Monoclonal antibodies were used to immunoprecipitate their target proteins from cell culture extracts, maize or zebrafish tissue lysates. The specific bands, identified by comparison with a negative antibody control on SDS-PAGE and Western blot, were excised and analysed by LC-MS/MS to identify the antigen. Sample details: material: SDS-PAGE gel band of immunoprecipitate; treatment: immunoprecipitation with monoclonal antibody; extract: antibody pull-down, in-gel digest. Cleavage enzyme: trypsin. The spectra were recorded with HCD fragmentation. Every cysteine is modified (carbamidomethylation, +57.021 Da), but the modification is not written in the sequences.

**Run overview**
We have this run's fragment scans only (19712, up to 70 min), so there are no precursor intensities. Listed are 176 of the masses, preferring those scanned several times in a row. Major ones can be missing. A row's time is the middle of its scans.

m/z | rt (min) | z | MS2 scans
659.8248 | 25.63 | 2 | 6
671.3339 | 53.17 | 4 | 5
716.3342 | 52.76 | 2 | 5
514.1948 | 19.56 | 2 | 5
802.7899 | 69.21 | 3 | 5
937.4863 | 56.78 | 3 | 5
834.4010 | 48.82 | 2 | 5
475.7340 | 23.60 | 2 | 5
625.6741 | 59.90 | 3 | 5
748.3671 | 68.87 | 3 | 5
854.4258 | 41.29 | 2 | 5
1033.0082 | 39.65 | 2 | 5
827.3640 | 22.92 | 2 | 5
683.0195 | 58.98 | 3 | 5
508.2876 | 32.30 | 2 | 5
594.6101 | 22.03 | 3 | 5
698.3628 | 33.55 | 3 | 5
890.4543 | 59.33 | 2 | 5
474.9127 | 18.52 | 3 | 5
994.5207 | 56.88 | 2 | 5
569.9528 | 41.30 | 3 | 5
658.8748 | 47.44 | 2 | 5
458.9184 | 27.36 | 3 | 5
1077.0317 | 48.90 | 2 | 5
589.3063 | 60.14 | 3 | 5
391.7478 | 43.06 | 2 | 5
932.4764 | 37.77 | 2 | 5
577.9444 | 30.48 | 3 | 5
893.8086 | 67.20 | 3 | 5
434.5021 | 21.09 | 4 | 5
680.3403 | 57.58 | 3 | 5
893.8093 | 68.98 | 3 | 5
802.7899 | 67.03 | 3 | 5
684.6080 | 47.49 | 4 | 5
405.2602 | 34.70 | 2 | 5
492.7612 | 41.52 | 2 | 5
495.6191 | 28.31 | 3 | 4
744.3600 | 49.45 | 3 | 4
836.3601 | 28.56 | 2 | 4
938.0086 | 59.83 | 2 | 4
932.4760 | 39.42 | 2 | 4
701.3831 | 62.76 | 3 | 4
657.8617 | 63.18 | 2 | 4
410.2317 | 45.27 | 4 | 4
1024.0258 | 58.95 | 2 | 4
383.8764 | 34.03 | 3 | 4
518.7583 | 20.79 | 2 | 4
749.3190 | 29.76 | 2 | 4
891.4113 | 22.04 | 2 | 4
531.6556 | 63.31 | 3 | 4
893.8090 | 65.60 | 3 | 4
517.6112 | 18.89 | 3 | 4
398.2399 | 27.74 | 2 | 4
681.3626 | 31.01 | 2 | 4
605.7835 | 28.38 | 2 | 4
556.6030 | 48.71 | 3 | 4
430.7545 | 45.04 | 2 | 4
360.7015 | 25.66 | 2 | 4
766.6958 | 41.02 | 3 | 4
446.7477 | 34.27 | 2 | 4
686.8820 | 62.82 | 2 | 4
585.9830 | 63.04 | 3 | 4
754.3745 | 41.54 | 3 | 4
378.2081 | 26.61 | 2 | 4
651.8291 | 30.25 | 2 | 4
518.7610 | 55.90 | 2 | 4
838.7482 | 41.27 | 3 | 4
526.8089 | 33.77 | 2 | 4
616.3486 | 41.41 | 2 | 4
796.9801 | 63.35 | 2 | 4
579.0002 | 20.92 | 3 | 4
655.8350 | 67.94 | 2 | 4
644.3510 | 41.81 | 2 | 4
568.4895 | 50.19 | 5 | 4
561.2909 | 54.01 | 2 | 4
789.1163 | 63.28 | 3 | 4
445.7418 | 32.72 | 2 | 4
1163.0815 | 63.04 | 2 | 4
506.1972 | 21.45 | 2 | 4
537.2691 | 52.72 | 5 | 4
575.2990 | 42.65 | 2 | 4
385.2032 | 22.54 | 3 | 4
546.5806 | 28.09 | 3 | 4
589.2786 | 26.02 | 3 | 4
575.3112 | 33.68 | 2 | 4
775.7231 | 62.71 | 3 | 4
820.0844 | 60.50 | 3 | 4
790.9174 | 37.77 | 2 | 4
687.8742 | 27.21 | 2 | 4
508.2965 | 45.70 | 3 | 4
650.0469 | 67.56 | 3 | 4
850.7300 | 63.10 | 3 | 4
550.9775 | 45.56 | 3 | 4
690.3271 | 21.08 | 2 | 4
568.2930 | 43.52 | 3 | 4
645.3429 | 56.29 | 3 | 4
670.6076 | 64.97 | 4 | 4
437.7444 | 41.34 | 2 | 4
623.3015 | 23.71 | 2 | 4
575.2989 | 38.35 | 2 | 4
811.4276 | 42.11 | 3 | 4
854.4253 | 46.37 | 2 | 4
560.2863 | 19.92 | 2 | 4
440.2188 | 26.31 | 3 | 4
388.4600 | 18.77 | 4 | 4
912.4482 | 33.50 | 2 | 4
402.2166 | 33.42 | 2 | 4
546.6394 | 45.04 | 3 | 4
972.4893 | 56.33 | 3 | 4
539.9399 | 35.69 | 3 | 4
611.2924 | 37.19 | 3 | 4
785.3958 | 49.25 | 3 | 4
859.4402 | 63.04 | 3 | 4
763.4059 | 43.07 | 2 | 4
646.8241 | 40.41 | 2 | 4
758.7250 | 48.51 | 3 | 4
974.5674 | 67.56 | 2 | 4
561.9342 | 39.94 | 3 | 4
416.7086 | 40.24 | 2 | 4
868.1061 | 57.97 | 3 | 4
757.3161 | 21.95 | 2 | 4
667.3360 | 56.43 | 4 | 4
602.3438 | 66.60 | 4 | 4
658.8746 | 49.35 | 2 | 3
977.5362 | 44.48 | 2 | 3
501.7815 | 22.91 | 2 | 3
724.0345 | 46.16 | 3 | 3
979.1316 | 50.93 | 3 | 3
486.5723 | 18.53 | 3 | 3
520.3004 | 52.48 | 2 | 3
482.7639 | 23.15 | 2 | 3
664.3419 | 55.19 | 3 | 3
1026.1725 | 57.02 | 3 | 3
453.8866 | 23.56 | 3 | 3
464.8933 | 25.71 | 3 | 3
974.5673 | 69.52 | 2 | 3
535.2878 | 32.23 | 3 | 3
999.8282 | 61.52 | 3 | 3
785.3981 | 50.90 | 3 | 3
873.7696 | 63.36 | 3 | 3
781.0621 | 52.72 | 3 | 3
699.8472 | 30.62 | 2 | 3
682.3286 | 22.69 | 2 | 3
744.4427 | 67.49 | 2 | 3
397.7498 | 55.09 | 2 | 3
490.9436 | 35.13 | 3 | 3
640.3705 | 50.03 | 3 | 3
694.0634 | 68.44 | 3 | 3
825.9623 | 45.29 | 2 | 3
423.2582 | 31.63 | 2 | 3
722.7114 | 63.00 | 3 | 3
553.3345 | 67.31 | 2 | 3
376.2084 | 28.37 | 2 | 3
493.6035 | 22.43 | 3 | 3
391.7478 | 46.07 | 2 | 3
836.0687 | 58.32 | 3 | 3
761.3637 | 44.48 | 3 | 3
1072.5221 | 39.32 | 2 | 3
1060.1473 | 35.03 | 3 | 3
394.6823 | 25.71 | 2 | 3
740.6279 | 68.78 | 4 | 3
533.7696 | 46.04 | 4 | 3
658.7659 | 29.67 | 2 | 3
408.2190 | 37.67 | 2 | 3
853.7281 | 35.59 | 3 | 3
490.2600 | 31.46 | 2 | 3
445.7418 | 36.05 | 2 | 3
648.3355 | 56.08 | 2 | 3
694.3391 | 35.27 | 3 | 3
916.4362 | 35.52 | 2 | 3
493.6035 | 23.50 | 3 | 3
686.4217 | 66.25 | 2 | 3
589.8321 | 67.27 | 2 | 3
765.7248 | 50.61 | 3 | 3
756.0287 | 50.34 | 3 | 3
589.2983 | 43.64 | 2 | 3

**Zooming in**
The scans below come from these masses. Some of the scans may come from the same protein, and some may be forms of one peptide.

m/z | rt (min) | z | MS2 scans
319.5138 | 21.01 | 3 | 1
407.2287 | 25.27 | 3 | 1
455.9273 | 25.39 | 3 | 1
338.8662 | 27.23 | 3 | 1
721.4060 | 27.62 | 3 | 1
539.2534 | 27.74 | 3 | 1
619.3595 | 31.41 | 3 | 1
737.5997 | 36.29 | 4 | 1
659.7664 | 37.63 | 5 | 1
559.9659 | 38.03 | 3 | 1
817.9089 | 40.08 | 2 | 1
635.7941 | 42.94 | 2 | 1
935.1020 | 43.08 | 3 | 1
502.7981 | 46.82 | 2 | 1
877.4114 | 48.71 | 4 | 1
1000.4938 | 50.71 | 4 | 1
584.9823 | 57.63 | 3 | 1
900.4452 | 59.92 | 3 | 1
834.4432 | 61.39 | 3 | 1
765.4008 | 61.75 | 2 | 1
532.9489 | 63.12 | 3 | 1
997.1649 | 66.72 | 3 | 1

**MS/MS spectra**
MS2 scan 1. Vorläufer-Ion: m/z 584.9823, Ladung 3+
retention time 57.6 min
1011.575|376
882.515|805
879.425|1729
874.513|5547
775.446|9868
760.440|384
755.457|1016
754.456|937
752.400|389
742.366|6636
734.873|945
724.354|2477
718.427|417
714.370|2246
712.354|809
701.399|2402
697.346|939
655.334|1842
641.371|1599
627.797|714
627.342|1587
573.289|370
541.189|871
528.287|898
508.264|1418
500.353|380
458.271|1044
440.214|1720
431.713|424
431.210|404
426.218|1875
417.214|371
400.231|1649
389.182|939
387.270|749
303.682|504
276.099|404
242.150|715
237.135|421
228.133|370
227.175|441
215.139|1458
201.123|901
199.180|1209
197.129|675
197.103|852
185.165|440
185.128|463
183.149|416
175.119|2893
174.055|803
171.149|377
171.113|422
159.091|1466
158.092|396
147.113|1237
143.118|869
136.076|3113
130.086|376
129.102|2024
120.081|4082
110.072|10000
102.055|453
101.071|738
Proposed sequence: RGFFFSHVGW[+31.9898]LLVR (confidence 90%)
From: Stearoyl-CoA desaturase (SCD, O00767, Homo sapiens)
Labelled peaks:
y1 +R	175.119
y3 +LV	387.270
y4 +L	500.353
y5 +W[+31.9898]	718.427
y6 +G	775.446
y7 +V	874.513
y8 +H	1011.575
b4	508.264
b5 +F	655.334
b6 +S	742.366
b7 +H	879.425
b7²⁺	440.214
y1-NH3	158.092
y5-NH3	701.399
b2-NH3	197.103
b6-H2O	724.354
b7-H2O²⁺	431.210
a5	627.342
a6	714.370
internal LL-CO	199.180
internal LL	227.175
internal HV	237.135
internal GW[+31.9898]	276.099
internal GW[+31.9898]L	389.182
H immonium	110.072
F immonium	120.081
W immonium	159.091
b7-H2O²⁺ 13C	431.713

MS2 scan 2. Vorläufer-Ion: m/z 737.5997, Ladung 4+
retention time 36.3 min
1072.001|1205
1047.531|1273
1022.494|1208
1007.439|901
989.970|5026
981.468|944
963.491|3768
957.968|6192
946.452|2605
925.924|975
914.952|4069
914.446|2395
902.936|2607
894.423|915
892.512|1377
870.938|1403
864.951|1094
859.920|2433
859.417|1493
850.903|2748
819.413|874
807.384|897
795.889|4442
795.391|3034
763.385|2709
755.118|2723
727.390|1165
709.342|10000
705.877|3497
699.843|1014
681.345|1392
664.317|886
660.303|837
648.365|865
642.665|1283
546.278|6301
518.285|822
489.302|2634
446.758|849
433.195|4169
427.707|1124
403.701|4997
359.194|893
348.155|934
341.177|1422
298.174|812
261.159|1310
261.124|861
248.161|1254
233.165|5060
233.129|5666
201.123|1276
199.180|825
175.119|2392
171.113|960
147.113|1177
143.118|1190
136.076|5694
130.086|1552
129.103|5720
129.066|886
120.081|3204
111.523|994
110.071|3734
Proposed sequence: ASHHIYPYSSSQDDEEWLRPVM[+15.9949]RK (confidence 90%)
From: SWI/SNF complex subunit SMARCC1 (SMARCC1, Q92922, Homo sapiens)
Labelled peaks:
y1 +K	147.113
y12²⁺	795.391
y13²⁺ +Q	859.417
y14²⁺ +S	902.936
y15²⁺ +S	946.452
y16²⁺ +S	989.970
b4	433.195
b5 +I	546.278
b6 +Y	709.342
b7²⁺ +P	403.701
y1-H2O	129.103
y1-NH3	130.086
y13-NH3²⁺	850.903
y14-CH4SO²⁺	870.938
y14-NH3²⁺	894.423
y15-CH4SO²⁺	914.446
y16-CH4SO²⁺	957.968
a5	518.285
a6	681.345
internal PYS	348.155
H immonium	110.071
Y immonium	136.076
y12²⁺ 13C	795.889
y13²⁺ 13C	859.920
y15-CH4SO²⁺ 13C	914.952

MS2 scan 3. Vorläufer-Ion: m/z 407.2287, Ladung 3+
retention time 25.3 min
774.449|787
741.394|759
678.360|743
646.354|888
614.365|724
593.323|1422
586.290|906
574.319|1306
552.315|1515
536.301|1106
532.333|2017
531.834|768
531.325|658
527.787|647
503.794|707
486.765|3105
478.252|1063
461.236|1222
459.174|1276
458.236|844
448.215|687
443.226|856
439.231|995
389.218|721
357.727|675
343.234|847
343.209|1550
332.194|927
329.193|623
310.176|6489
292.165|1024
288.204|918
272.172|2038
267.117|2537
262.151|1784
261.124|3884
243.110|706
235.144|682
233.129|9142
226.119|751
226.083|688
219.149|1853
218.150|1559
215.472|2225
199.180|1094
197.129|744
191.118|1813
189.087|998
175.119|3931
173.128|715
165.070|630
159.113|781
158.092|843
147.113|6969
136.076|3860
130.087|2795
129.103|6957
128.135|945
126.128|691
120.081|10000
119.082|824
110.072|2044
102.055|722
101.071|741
Proposed sequence: not identified

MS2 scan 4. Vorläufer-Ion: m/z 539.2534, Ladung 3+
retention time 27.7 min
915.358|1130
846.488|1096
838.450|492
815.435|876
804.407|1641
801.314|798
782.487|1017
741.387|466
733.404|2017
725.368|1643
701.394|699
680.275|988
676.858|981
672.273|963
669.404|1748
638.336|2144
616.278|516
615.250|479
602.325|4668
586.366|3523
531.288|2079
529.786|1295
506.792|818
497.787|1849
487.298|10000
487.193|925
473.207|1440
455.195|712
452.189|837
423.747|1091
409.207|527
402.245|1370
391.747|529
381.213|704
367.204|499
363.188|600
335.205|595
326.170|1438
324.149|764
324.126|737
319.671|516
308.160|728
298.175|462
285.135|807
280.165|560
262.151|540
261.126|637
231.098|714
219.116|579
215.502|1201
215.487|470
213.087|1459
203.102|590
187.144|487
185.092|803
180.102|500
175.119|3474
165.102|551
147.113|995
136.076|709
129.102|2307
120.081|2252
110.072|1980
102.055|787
Proposed sequence: HFSDQGENVAEINR (confidence 99%)
From: Peroxisomal ATPase PEX1 (PEX1, O43933, Homo sapiens)
Labelled peaks:
y1 +R	175.119
y3 +IN	402.245
y4 +E	531.288
y5 +A	602.325
y6 +V	701.394
y7 +N	815.435
b2 +HF	285.135
b4 +SD	487.193
b5 +Q	615.250
b6 +G	672.273
b7 +E	801.314
b8 +N	915.358
E immonium	102.055
H immonium	110.072
F immonium	120.081

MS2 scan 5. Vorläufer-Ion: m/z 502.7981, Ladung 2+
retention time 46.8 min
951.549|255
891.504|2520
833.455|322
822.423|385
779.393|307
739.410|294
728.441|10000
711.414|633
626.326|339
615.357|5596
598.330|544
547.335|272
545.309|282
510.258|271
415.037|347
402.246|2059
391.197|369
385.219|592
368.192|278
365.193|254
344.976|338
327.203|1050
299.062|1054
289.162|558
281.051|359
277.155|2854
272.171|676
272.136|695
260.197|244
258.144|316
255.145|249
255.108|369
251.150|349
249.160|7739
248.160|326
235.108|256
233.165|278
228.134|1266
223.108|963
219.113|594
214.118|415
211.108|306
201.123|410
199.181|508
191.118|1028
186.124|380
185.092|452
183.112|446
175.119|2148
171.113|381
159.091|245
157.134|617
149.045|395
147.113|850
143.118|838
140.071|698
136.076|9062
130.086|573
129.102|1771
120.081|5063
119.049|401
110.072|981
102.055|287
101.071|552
Proposed sequence: LYLNVLNR (confidence 99%)
From: Mitochondrial-processing peptidase subunit alpha (PMPCA, Q10713, Homo sapiens)
Labelled peaks:
y1 +R	175.119
y2 +N	289.162
y3 +L	402.246
y5 +NV	615.357
y6 +L	728.441
y7 +Y	891.504
b2 +LY	277.155
y2-NH3	272.136
y3-NH3	385.219
y5-NH3	598.330
y6-NH3	711.414
a2	249.160
internal NV-CO	186.124
internal NV	214.118
internal LN	228.134
internal LNV	327.203
internal YLN	391.197
Y immonium	136.076

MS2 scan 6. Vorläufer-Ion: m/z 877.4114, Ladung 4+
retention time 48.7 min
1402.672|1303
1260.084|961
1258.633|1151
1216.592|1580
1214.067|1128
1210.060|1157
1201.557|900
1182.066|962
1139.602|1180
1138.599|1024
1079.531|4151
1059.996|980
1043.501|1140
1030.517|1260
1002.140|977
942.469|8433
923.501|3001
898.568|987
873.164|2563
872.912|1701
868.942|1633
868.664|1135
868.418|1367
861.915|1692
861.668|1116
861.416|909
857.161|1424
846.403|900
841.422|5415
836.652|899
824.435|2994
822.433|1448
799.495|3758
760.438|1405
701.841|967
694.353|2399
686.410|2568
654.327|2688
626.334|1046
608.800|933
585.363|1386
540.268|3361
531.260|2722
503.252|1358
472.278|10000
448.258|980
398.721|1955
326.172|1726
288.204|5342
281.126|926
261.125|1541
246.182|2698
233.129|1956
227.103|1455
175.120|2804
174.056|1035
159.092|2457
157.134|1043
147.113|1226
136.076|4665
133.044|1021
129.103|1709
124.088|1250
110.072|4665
Proposed sequence: none found

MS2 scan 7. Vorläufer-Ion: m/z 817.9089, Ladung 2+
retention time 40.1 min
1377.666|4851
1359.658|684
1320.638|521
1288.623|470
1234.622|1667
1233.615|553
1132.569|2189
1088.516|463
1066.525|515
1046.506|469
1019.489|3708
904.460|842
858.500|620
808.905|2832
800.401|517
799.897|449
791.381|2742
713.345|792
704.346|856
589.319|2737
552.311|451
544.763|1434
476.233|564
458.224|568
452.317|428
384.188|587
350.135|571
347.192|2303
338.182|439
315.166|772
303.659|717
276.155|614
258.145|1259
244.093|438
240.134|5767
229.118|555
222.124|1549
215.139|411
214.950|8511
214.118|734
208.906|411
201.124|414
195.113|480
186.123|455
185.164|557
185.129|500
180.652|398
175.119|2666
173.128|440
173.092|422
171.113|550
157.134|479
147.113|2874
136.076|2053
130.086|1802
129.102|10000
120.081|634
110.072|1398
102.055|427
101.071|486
Proposed sequence: EKGSTLDLSDLEAEK (confidence 99%)
From: Stearoyl-CoA desaturase (SCD, O00767, Homo sapiens)
Labelled peaks:
y1 +K	147.113
y2 +E	276.155
y3 +A	347.192
y4 +E	476.233
y5 +L	589.319
y6 +D	704.346
y7 +S	791.381
y8 +L	904.460
y9 +D	1019.489
y10 +L	1132.569
y11 +T	1233.615
y12 +S	1320.638
y13 +G	1377.666
b2 +EK	258.145
b3 +G	315.166
b10	1046.506
b12 +LE	1288.623
b13 +A	1359.658
y1-H2O	129.102
y1-NH3	130.086
y4-H2O	458.224
b2-H2O	240.134
b4-H2O	384.188
b7-H2O	713.345
a1	102.055
parent-H2O²⁺	808.905
internal LS-CO	173.128
internal KG	186.123
internal LS	201.124
internal TL	215.139
internal LD	229.118

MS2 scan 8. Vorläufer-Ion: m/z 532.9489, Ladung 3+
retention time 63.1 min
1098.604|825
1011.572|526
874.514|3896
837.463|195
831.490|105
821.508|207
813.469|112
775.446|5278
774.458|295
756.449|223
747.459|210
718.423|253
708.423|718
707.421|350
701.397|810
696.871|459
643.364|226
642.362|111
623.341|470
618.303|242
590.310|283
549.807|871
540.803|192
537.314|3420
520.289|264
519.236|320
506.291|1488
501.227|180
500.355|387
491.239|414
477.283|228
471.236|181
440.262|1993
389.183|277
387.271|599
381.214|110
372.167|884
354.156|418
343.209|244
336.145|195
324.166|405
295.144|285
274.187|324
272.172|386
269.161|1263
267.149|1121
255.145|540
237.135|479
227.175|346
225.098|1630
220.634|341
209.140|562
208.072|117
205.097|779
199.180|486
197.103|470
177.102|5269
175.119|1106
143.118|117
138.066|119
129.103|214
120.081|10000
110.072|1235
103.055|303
Compared with scan 1, this peptide measures about 156.10 Da lighter. Shared peaks include scan 1's y1, y3, y4, y5, y6, y7 and y8.
Proposed sequence: GFFFSHVGW[+31.9898]LLVR (confidence 90%)
From: Stearoyl-CoA desaturase (SCD, O00767, Homo sapiens)
Labelled peaks:
y1 +R	175.119
y2 +V	274.187
y3 +L	387.271
y4 +L	500.355
y5 +W[+31.9898]	718.423
y6 +G	775.446
y7 +V	874.514
y8 +H	1011.572
y8²⁺	506.291
y9 +S	1098.604
y9²⁺	549.807
y10²⁺ +F	623.341
y11²⁺ +F	696.871
b2 +GF	205.097
y5-NH3	701.397
y9-H2O²⁺	540.803
a2	177.102
internal SH-CO	197.103
internal LL-CO	199.180
internal HV-CO	209.140
internal SH	225.098
internal LL	227.175
internal HV	237.135
internal FF-CO	267.149
internal FF	295.144
internal SHV	324.166
internal FSH-H2O	354.156
internal FSH	372.167
internal GW[+31.9898]L	389.183
internal FSHV	471.236
internal FFSH	519.236
H immonium	110.072
F immonium	120.081

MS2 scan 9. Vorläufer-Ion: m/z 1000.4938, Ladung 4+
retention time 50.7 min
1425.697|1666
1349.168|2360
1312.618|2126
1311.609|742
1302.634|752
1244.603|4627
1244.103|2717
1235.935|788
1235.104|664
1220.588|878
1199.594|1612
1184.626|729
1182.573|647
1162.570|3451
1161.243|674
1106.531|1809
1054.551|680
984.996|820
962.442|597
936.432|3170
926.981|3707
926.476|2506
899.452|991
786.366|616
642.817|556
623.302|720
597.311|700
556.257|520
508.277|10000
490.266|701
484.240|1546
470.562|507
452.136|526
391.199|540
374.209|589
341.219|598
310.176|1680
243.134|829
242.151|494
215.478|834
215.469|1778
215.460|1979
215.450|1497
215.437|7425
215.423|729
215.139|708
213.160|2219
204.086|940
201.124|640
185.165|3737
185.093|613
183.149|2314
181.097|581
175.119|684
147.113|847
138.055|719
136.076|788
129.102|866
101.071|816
Proposed sequence: VLQNGGDKLETM[+15.9949]PLYLEDDIRPDIKDDIYDPTYK (confidence 90%)
From: Stearoyl-CoA desaturase (SCD, O00767, Homo sapiens)
Labelled peaks:
y1 +K	147.113
y2 +Y	310.176
y4 +PT	508.277
y5 +D	623.302
y6 +Y	786.366
y7 +I	899.452
y15²⁺	926.476
y19²⁺	1162.570
y20²⁺ +Y	1244.103
y22²⁺ +PL	1349.168
b2 +VL	213.160
b3 +Q	341.219
b10	1054.551
b12 +TM[+15.9949]	1302.634
y1-H2O	129.102
y4-H2O	490.266
y20-H2O²⁺	1235.104
b12-H2O²⁺	642.817
a2	185.165
internal LE-CO	215.139
internal LQ	242.151
internal LE	243.134
internal PLY	374.209
Q immonium	101.071
Y immonium	136.076
y15²⁺ 13C	926.981
y20²⁺ 13C	1244.603

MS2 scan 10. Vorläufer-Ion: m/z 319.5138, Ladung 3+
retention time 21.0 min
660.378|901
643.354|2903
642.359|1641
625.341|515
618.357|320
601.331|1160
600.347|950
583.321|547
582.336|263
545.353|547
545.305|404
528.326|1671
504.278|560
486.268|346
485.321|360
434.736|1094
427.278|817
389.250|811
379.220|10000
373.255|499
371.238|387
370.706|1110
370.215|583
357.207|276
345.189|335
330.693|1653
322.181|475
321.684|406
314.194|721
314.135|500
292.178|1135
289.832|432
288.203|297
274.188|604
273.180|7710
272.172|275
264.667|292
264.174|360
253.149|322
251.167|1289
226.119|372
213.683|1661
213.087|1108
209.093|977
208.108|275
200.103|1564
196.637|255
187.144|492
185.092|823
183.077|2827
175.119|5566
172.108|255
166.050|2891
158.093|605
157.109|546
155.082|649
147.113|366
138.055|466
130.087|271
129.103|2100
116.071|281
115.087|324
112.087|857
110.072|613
Proposed sequence: AQPDTLRR (confidence 99%)
From: Rho-related GTP-binding protein RhoG (RHOG, P84095, Homo sapiens)
Labelled peaks:
y1 +R	175.119
y4 +TLR	545.353
y4²⁺	273.180
y5 +D	660.378
y5²⁺	330.693
y6²⁺ +P	379.220
y6³⁺	253.149
b2 +AQ	200.103
y1-H2O	157.109
y1-NH3	158.093
y2-NH3	314.194
y3-NH3	427.278
y4-NH3	528.326
y4-H2O²⁺	264.174
y4-NH3²⁺	264.667
y5-NH3	643.354
y5-NH3²⁺	322.181
y6-H2O²⁺	370.215
y6-NH3²⁺	370.706
y7-NH3²⁺	434.736
b2-NH3	183.077
a2	172.108
internal PD-CO	185.092
internal PD	213.087
internal QP	226.119
internal PDT	314.135
internal TLR	371.238
internal DTLR	486.268
internal PDTLR	583.321
R-NH3 immonium	112.087

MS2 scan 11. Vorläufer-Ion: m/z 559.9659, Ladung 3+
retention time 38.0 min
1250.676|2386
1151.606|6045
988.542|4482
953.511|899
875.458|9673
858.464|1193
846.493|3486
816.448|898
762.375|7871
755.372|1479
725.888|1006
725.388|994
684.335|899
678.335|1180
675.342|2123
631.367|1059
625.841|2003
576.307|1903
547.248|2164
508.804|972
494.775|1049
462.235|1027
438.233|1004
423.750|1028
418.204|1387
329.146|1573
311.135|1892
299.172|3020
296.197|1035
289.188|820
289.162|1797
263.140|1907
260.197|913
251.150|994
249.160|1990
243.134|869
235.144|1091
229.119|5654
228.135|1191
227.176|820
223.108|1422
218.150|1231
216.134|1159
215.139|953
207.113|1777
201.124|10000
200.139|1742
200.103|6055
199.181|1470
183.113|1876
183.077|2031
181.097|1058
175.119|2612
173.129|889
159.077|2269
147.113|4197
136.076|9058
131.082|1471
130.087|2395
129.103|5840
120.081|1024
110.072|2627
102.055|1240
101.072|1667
Proposed sequence: VEAQVYILSKEEGGR (confidence 99%)
From: Elongation factor Tu, mitochondrial (TUFM, P49411, Homo sapiens)
Labelled peaks:
y1 +R	175.119
y3 +GG	289.162
y4 +E	418.204
y5 +E	547.248
y6 +K	675.342
y7 +S	762.375
y8 +L	875.458
y8²⁺	438.233
y9 +I	988.542
y9²⁺	494.775
y10 +Y	1151.606
y10²⁺	576.307
y11 +V	1250.676
y11²⁺	625.841
y13²⁺ +AQ	725.388
b2 +VE	229.119
a2	201.124
internal IL-CO	199.181
internal AQ	200.103
internal QV-CO	200.139
internal SK	216.134
internal IL	227.176
internal QV	228.135
internal VY-CO	235.144
internal VY	263.140
internal AQV	299.172
internal EAQ-H2O	311.135
internal EAQ	329.146
internal AQVY	462.235
Q immonium	101.072
E immonium	102.055
Y immonium	136.076
y13²⁺ 13C	725.888

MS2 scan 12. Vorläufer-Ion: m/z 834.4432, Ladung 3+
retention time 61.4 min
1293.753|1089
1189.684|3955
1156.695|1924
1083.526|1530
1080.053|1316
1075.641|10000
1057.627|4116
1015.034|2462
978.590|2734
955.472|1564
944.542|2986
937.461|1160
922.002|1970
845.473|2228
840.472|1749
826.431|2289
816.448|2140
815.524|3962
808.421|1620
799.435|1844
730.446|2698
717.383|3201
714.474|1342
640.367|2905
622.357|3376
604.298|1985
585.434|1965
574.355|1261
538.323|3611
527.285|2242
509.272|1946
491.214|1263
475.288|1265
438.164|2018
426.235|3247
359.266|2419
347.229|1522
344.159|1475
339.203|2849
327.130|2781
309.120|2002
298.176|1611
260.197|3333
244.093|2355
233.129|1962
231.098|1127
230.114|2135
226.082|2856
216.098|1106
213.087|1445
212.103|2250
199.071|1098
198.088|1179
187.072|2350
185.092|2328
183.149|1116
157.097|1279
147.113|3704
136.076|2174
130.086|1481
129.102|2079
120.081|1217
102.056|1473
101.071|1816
Proposed sequence: SPLQTIGEEQTQNPYTELLVLK (confidence 99%)
From: WD repeat-containing protein 41 (WDR41, Q9HAD4, Homo sapiens)
Labelled peaks:
y1 +K	147.113
y2 +L	260.197
y3 +V	359.266
y5 +LL	585.434
y6 +E	714.474
y7 +T	815.524
y8 +Y	978.590
y9 +P	1075.641
y9²⁺	538.323
y10 +N	1189.684
b2 +SP	185.092
b3 +L	298.176
b4 +Q	426.235
b5 +T	527.285
b6 +I	640.367
b8 +GE	826.431
b9 +E	955.472
b10 +Q	1083.526
y1-H2O	129.102
y1-NH3	130.086
y9-H2O	1057.627
b5-H2O	509.272
b6-H2O	622.357
b8-H2O	808.421
b9-H2O	937.461
a2	157.097
internal GE	187.072
internal NP	212.103
internal TE-H2O	213.087
internal QT	230.114
internal TE	231.098
internal PLQ	339.203
internal TQN	344.159
internal PYTE	491.214
internal PYTEL	604.298
internal PYTELL	717.383
Q immonium	101.071
E immonium	102.056
Y immonium	136.076

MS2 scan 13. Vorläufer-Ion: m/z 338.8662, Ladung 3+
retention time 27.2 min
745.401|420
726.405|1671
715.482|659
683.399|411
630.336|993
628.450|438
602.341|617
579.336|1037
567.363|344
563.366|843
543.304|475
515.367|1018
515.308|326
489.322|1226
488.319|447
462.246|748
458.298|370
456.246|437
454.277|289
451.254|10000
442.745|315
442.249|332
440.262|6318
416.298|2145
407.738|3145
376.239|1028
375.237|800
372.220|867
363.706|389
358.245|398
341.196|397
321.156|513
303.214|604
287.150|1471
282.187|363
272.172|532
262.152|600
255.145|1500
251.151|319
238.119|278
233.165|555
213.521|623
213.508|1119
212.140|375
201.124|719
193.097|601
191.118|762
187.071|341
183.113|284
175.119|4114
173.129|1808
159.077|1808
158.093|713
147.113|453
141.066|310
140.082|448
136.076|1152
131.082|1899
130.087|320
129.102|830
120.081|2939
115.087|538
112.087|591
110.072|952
Proposed sequence: LSAFRPAPR (confidence 99%)
From: Pyrroline-5-carboxylate reductase 1, mitochondrial (PYCR1, P32322, Homo sapiens)
Labelled peaks:
y1 +R	175.119
y2 +P	272.172
y4 +PA	440.262
y7²⁺ +AFR	407.738
y8²⁺ +S	451.254
b2 +LS	201.124
y1-NH3	158.093
y2-NH3	255.145
y5-NH3	579.336
y8-H2O²⁺	442.249
y8-NH3²⁺	442.745
b2-H2O	183.113
a2	173.129
internal SA-CO	131.082
internal SA-H2O	141.066
internal SA	159.077
internal SAFR	462.246
R-NH3 immonium	112.087
F immonium	120.081

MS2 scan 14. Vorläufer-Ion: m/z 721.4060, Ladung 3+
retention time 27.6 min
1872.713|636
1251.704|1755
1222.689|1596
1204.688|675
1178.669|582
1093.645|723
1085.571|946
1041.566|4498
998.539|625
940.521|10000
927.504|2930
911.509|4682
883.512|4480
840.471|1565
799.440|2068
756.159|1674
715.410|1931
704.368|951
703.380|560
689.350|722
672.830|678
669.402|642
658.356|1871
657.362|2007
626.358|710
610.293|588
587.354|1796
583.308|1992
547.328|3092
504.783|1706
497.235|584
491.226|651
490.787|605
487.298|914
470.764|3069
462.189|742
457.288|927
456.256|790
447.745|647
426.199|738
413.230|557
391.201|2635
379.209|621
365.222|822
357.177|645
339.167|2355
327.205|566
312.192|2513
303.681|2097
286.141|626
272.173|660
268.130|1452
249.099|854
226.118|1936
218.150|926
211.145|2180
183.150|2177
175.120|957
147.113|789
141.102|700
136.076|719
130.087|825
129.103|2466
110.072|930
Proposed sequence: RLKEQGQAPITPQQGQALAK (confidence 90%)
From: Rho-related GTP-binding protein RhoG (RHOG, P84095, Homo sapiens)
Labelled peaks:
y1 +K	147.113
y2 +A	218.150
y6	587.354
y7 +Q	715.410
y9 +PQ	940.521
y9²⁺	470.764
y10 +T	1041.566
y12 +PI	1251.704
y12²⁺	626.358
b7	840.471
b8 +A	911.509
b8²⁺	456.256
b9²⁺ +P	504.783
b11 +IT	1222.689
y1-H2O	129.103
y1-NH3	130.087
b8-NH3²⁺	447.745
b11-H2O	1204.688
a8	883.512
internal PIT	312.192
internal PQQGQA	610.293

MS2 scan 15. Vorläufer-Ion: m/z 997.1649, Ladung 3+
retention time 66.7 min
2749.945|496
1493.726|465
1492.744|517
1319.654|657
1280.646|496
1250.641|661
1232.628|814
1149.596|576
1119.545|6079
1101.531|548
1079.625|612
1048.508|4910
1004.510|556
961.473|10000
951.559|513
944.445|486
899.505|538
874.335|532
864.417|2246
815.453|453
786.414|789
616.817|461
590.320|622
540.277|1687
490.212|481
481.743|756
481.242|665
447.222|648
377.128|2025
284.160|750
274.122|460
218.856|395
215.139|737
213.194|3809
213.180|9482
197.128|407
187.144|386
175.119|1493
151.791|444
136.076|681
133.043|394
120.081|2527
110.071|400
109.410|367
Proposed sequence: TLSYPQTNVFVICFSIASPPSYENVR (confidence 90%)
From: Rho-related GTP-binding protein RhoG (RHOG, P84095, Homo sapiens)
Labelled peaks:
y1 +R	175.119
y7	864.417
y8 +P	961.473
y8²⁺	481.242
y9 +S	1048.508
y10 +A	1119.545
y11 +I	1232.628
y11²⁺	616.817
y12 +S	1319.654
b2 +TL	215.139
b9	1004.510
b11 +FV	1250.641
y8-NH3	944.445
y10-H2O	1101.531
b2-H2O	197.128
b3-H2O	284.160
b4-H2O	447.222
a2	187.144
internal IC	274.122
internal PQTNV	540.277
F immonium	120.081
C(cam) immonium	133.043
Y immonium	136.076
y8²⁺ 13C	481.743

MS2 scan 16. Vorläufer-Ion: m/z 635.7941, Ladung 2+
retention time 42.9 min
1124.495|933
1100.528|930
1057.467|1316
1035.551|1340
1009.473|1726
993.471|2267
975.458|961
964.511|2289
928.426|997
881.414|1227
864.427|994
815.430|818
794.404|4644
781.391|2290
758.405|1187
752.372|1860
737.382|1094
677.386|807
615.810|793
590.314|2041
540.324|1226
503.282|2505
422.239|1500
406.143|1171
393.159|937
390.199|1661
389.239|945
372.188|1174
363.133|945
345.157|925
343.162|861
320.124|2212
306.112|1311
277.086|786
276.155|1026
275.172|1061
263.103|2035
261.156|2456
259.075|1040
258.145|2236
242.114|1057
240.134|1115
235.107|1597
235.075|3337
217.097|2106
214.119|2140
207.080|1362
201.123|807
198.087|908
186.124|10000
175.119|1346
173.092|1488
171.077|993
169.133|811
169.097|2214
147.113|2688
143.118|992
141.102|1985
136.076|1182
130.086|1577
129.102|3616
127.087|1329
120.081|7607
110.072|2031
Proposed sequence: NVEM[+15.9949]FMNIEK (confidence 98%)
From: SWI/SNF complex subunit SMARCC1 (SMARCC1, Q92922, Homo sapiens)
Labelled peaks:
y1 +K	147.113
y2 +E	276.155
y3 +I	389.239
y4 +N	503.282
y6 +FM	781.391
y7 +M[+15.9949]	928.426
y8 +E	1057.467
b2 +NV	214.119
b3 +E	343.162
y1-H2O	129.102
y1-NH3	130.086
y2-H2O	258.145
y7-CH4SO	864.427
y8-CH4SO	993.471
a2	186.124
internal FMN	393.159
F immonium	120.081
Probable co-eluting peptide: M[+15.9949]SAGLGFSLEGGK, charge 2, m/z 635.31; its peaks: b2 235.075, y3 261.156, b3 306.112, b4 363.133, y4 390.199, y6 590.314, y7 737.382, y8 794.404, y10 964.511, y11 1035.551

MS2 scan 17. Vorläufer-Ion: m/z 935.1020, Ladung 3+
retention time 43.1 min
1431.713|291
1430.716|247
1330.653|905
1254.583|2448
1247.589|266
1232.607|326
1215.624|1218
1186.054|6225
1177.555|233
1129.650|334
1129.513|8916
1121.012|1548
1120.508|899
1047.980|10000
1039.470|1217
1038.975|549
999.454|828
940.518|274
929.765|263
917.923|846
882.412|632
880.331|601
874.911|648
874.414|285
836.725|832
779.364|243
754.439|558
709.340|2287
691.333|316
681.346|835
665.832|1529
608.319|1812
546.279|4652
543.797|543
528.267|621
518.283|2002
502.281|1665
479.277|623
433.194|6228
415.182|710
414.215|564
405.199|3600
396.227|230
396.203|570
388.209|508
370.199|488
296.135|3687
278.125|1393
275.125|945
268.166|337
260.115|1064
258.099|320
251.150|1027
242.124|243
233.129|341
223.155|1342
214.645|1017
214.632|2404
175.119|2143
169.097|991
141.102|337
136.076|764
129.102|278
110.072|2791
Compared with scan 2, this peptide measures about 144.09 Da lighter. Recurring here: scan 2's b4, b5 and b6. Moved by the same mass, divided by the ion's charge: scan 2's y15²⁺ to 874.414 (y14²⁺ here), y16²⁺ to 917.923 (y15²⁺ here).
Proposed sequence: ASHHIYPYSSSQDDEEWLRPVMR (confidence 99%)
From: SWI/SNF complex subunit SMARCC1 (SMARCC1, Q92922, Homo sapiens)
Labelled peaks:
y1 +R	175.119
y4 +PVM	502.281
y7²⁺ +WLR	479.277
y8²⁺ +E	543.797
y9 +E	1215.624
y9²⁺	608.319
y10 +D	1330.653
y10²⁺	665.832
y14²⁺	874.414
y15²⁺ +S	917.923
y16²⁺ +Y	999.454
y17²⁺ +P	1047.980
y18²⁺ +Y	1129.513
y19²⁺ +I	1186.054
y20²⁺ +H	1254.583
y20³⁺	836.725
y21³⁺ +H	882.412
b3 +ASH	296.135
b4 +H	433.194
b5 +I	546.279
b6 +Y	709.340
y6-NH3	754.439
y7-NH3	940.518
y17-H2O²⁺	1038.975
y17-NH3²⁺	1039.470
y18-H2O²⁺	1120.508
b3-H2O	278.125
b4-H2O	415.182
b5-H2O	528.267
b6-H2O	691.333
a4	405.199
a5	518.283
a6	681.346
internal HI-CO	223.155
internal HI	251.150
internal HH	275.125
internal HHI	388.209
internal HIY	414.215
H immonium	110.072
Y immonium	136.076
y18-H2O²⁺ 13C	1121.012

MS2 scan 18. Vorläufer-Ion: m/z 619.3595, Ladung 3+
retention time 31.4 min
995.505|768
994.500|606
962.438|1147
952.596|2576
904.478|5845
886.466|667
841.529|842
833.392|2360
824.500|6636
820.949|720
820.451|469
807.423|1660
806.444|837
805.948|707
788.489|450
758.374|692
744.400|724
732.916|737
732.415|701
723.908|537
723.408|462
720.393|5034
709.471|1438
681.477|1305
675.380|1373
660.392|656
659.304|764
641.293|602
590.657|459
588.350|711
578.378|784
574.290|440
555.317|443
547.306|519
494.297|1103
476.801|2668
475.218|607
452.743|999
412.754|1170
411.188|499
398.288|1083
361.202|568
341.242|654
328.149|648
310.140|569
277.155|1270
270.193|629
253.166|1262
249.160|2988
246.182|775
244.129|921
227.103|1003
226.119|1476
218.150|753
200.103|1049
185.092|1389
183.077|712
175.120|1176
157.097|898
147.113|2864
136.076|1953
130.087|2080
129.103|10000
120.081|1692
Proposed sequence: IRKPTLDKPSPETFVK (confidence 99%)
From: Very-long-chain 3-oxoacyl-CoA reductase (HSD17B12, Q53GQ0, Homo sapiens)
Labelled peaks:
y1 +K	147.113
y2 +V	246.182
y4 +TF	494.297
y6 +PE	720.393
y7 +S	807.423
y8 +P	904.478
y8²⁺	452.743
b2 +IR	270.193
b3 +K	398.288
b6 +PTL	709.471
b7 +D	824.500
b7²⁺	412.754
b8 +K	952.596
b8²⁺	476.801
b13²⁺	732.415
b14²⁺ +F	805.948
y1-H2O	129.103
y1-NH3	130.087
y8-H2O	886.466
b2-NH3	253.166
b5-H2O	578.378
b13-H2O²⁺	723.408
b13-NH3²⁺	723.908
a6	681.477
internal PS-CO	157.097
internal PS	185.092
internal PE	227.103
internal DK	244.129
internal PET-H2O	310.140
internal PET	328.149
internal PSPE	411.188
internal PETF	475.218
internal PTLDK	555.317
internal PETFV	574.290
internal PSPETF	659.304
F immonium	120.081
b13²⁺ 13C	732.916
b14²⁺ 13C	806.444

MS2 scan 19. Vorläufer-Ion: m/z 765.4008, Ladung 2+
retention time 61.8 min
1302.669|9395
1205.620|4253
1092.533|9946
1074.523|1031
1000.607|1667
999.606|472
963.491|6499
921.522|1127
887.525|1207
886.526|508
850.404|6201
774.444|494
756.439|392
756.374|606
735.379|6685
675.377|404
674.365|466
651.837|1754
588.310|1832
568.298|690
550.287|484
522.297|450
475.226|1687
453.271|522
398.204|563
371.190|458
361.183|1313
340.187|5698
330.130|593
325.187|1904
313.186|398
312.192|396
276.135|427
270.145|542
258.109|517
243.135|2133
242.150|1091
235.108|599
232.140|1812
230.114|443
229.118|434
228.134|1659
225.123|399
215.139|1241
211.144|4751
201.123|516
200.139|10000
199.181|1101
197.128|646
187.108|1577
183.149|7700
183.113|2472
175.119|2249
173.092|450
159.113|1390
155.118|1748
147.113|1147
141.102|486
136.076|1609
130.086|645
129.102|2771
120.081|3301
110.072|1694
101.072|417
Proposed sequence: NLPLELDFLNEGR (confidence 99%)
From: AarF domain-containing protein kinase 1 (ADCK1, Q86TW2, Homo sapiens)
Labelled peaks:
y1 +R	175.119
y2 +G	232.140
y3 +E	361.183
y4 +N	475.226
y5 +L	588.310
y6 +F	735.379
y7 +D	850.404
y8 +L	963.491
y9 +E	1092.533
y10 +L	1205.620
y11 +P	1302.669
y11²⁺	651.837
b2 +NL	228.134
b3 +P	325.187
y9-H2O	1074.523
b5-NH3	550.287
a2	200.139
internal LP-CO	183.149
internal LD-CO	201.123
internal LP	211.144
internal LE-CO	215.139
internal LE-H2O	225.123
internal LD	229.118
internal LE	243.135
internal PLE	340.187
internal LPLE	453.271
internal PLELD	568.298
F immonium	120.081

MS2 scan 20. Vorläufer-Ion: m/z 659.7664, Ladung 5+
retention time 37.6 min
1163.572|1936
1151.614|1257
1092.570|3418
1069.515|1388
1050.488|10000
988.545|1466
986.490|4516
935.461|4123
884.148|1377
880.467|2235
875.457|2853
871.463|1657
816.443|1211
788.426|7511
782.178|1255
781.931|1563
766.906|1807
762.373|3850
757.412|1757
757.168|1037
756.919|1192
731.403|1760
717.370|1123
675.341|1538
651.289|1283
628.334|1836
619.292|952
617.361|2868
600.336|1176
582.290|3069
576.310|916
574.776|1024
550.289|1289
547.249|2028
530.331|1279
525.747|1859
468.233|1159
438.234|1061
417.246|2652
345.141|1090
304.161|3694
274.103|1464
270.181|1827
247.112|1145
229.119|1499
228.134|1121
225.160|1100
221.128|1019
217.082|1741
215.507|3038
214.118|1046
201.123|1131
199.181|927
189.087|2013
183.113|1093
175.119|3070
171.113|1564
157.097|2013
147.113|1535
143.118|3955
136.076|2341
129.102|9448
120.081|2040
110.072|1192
Proposed sequence: GLVM[+15.9949]VKPGSIKPHQKVEAQVYILSKEEGGR selected as M+1 (confidence 70%) or GLVMVKP[+15.9949]GSIKPHQKVEAQVYILSKEEGGR selected as M+1 (confidence 10%)
The peaks do not settle the modification site.
From: Elongation factor Tu, mitochondrial (TUFM, P49411, Homo sapiens), if the peptide is right
Labelled peaks, assuming the first:
y1 +R	175.119
y5	547.249
y6 +K	675.341
y7 +S	762.373
y8 +L	875.457
y8²⁺	438.234
y9 +I	988.545
y10 +Y	1151.614
y10²⁺	576.310
y24³⁺	884.148
b2 +GL	171.113
b3 +V	270.181
a2	143.118
H immonium	110.072
Y immonium	136.076

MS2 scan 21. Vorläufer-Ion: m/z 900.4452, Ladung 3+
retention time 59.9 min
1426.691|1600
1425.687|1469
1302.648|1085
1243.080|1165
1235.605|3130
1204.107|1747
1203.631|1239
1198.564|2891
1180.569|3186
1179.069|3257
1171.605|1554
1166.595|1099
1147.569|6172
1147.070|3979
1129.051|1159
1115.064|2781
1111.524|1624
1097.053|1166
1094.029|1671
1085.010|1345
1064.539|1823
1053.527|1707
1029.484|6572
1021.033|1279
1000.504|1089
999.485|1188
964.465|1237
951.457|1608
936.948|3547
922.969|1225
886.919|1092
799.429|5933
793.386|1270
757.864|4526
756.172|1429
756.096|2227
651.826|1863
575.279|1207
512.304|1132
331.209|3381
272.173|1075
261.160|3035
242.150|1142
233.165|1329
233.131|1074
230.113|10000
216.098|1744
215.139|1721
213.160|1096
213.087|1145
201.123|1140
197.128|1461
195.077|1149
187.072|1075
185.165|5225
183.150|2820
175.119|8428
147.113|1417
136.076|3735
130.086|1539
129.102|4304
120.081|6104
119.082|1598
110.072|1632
Proposed sequence: TQLTSMLM[+15.9949]M[+15.9949]NLESRPVIFEDVGR (confidence 35%) or TQLTSM[+15.9949]LM[+15.9949]MNLESRPVIFEDVGR (confidence 35%) or TQLTSM[+15.9949]LMM[+15.9949]NLESRPVIFEDVGR (confidence 20%)
The peaks do not settle the modification site.
From: Mitochondrial-processing peptidase subunit alpha (PMPCA, Q10713, Homo sapiens)
Labelled peaks, assuming the first:
y1 +R	175.119
y3 +VG	331.209
y5 +ED	575.279
y20²⁺	1179.069
y21²⁺ +L	1235.605
b2 +TQ	230.113
y20-CH4SO²⁺	1147.070
b2-NH3	213.087
F immonium	120.081
y20-CH4SO²⁺ 13C	1147.569

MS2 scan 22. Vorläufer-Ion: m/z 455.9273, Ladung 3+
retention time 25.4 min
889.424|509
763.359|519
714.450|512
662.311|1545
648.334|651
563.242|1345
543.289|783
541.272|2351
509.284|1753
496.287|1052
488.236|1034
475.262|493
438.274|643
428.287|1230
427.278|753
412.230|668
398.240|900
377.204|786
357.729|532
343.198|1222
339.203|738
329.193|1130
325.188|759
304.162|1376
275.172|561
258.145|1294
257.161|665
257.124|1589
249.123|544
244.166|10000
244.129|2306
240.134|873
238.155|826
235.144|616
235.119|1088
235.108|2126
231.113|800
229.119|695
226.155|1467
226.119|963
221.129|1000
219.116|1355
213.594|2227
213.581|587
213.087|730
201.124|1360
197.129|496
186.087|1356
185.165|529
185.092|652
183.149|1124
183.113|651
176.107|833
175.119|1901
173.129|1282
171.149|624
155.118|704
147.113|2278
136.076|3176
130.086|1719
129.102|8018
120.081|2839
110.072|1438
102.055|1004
Proposed sequence: M[+15.9949]VKPGSIKPHQK (confidence 85%) or MVKP[+15.9949]GSIKPHQK (confidence 5%)
The peaks do not settle the modification site.
From: Elongation factor Tu, mitochondrial (TUFM, P49411, Homo sapiens)
Labelled peaks, assuming the first:
y1 +K	147.113
y2 +Q	275.172
y3 +H	412.230
y4 +P	509.284
y9²⁺	496.287
y1-H2O	129.102
y1-NH3	130.086
y2-H2O	257.161
y2-NH3	258.145
b2-CH4SO	183.113
a2	219.116
H immonium	110.072

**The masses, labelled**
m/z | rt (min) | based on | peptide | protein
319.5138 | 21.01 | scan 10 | AQPDTLRR | RHOG
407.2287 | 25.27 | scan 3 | unknown | -
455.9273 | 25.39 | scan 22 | M[+15.9949]VKPGSIKPHQK (site uncertain) | TUFM
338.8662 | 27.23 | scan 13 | LSAFRPAPR | PYCR1
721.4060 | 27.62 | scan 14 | RLKEQGQAPITPQQGQALAK | RHOG
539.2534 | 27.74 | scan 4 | HFSDQGENVAEINR | PEX1
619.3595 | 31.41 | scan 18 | IRKPTLDKPSPETFVK | HSD17B12
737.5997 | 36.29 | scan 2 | ASHHIYPYSSSQDDEEWLRPVM[+15.9949]RK | SMARCC1
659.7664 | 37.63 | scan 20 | GLVM[+15.9949]VKPGSIKPHQKVEAQVYILSKEEGGR selected as M+1 (uncertain) | TUFM, if the peptide is right
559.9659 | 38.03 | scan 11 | VEAQVYILSKEEGGR | TUFM
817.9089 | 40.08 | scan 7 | EKGSTLDLSDLEAEK | SCD
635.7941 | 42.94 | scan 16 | NVEM[+15.9949]FMNIEK | SMARCC1
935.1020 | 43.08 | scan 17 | ASHHIYPYSSSQDDEEWLRPVMR | SMARCC1
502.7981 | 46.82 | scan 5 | LYLNVLNR | PMPCA
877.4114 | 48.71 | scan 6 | unknown | -
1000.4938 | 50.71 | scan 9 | VLQNGGDKLETM[+15.9949]PLYLEDDIRPDIKDDIYDPTYK | SCD
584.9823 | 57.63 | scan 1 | RGFFFSHVGW[+31.9898]LLVR | SCD
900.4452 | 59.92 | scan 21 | TQLTSMLM[+15.9949]M[+15.9949]NLESRPVIFEDVGR (site uncertain) | PMPCA
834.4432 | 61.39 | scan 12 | SPLQTIGEEQTQNPYTELLVLK | WDR41
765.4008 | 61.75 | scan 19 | NLPLELDFLNEGR | ADCK1
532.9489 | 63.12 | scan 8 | GFFFSHVGW[+31.9898]LLVR | SCD
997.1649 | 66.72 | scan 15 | TLSYPQTNVFVICFSIASPPSYENVR | RHOG

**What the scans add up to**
- Scans 1, 7, 8 and 9: 4 peptides of Stearoyl-CoA desaturase (SCD, O00767, Homo sapiens). These scans cover residues 27-60, 175-188 and 195-209 of its 359 residues.
- Scans 2, 16 and 17: 3 peptides of SWI/SNF complex subunit SMARCC1 (SMARCC1, Q92922, Homo sapiens). These scans cover residues 148-157 and 202-225 of its 1105 residues.
- Scans 5 and 21: 2 peptides of Mitochondrial-processing peptidase subunit alpha (PMPCA, Q10713, Homo sapiens). These scans cover residues 363-370 and 429-451 of its 525 residues.
- Scans 10, 14 and 15: 3 peptides of Rho-related GTP-binding protein RhoG (RHOG, P84095, Homo sapiens). These scans cover residues 69-94 and 121-147 of its 191 residues.
- Scans 11 and 22: 2 peptides of Elongation factor Tu, mitochondrial (TUFM, P49411, Homo sapiens). These scans cover residues 343-369 of its 455 residues. Scan 20 may belong here too.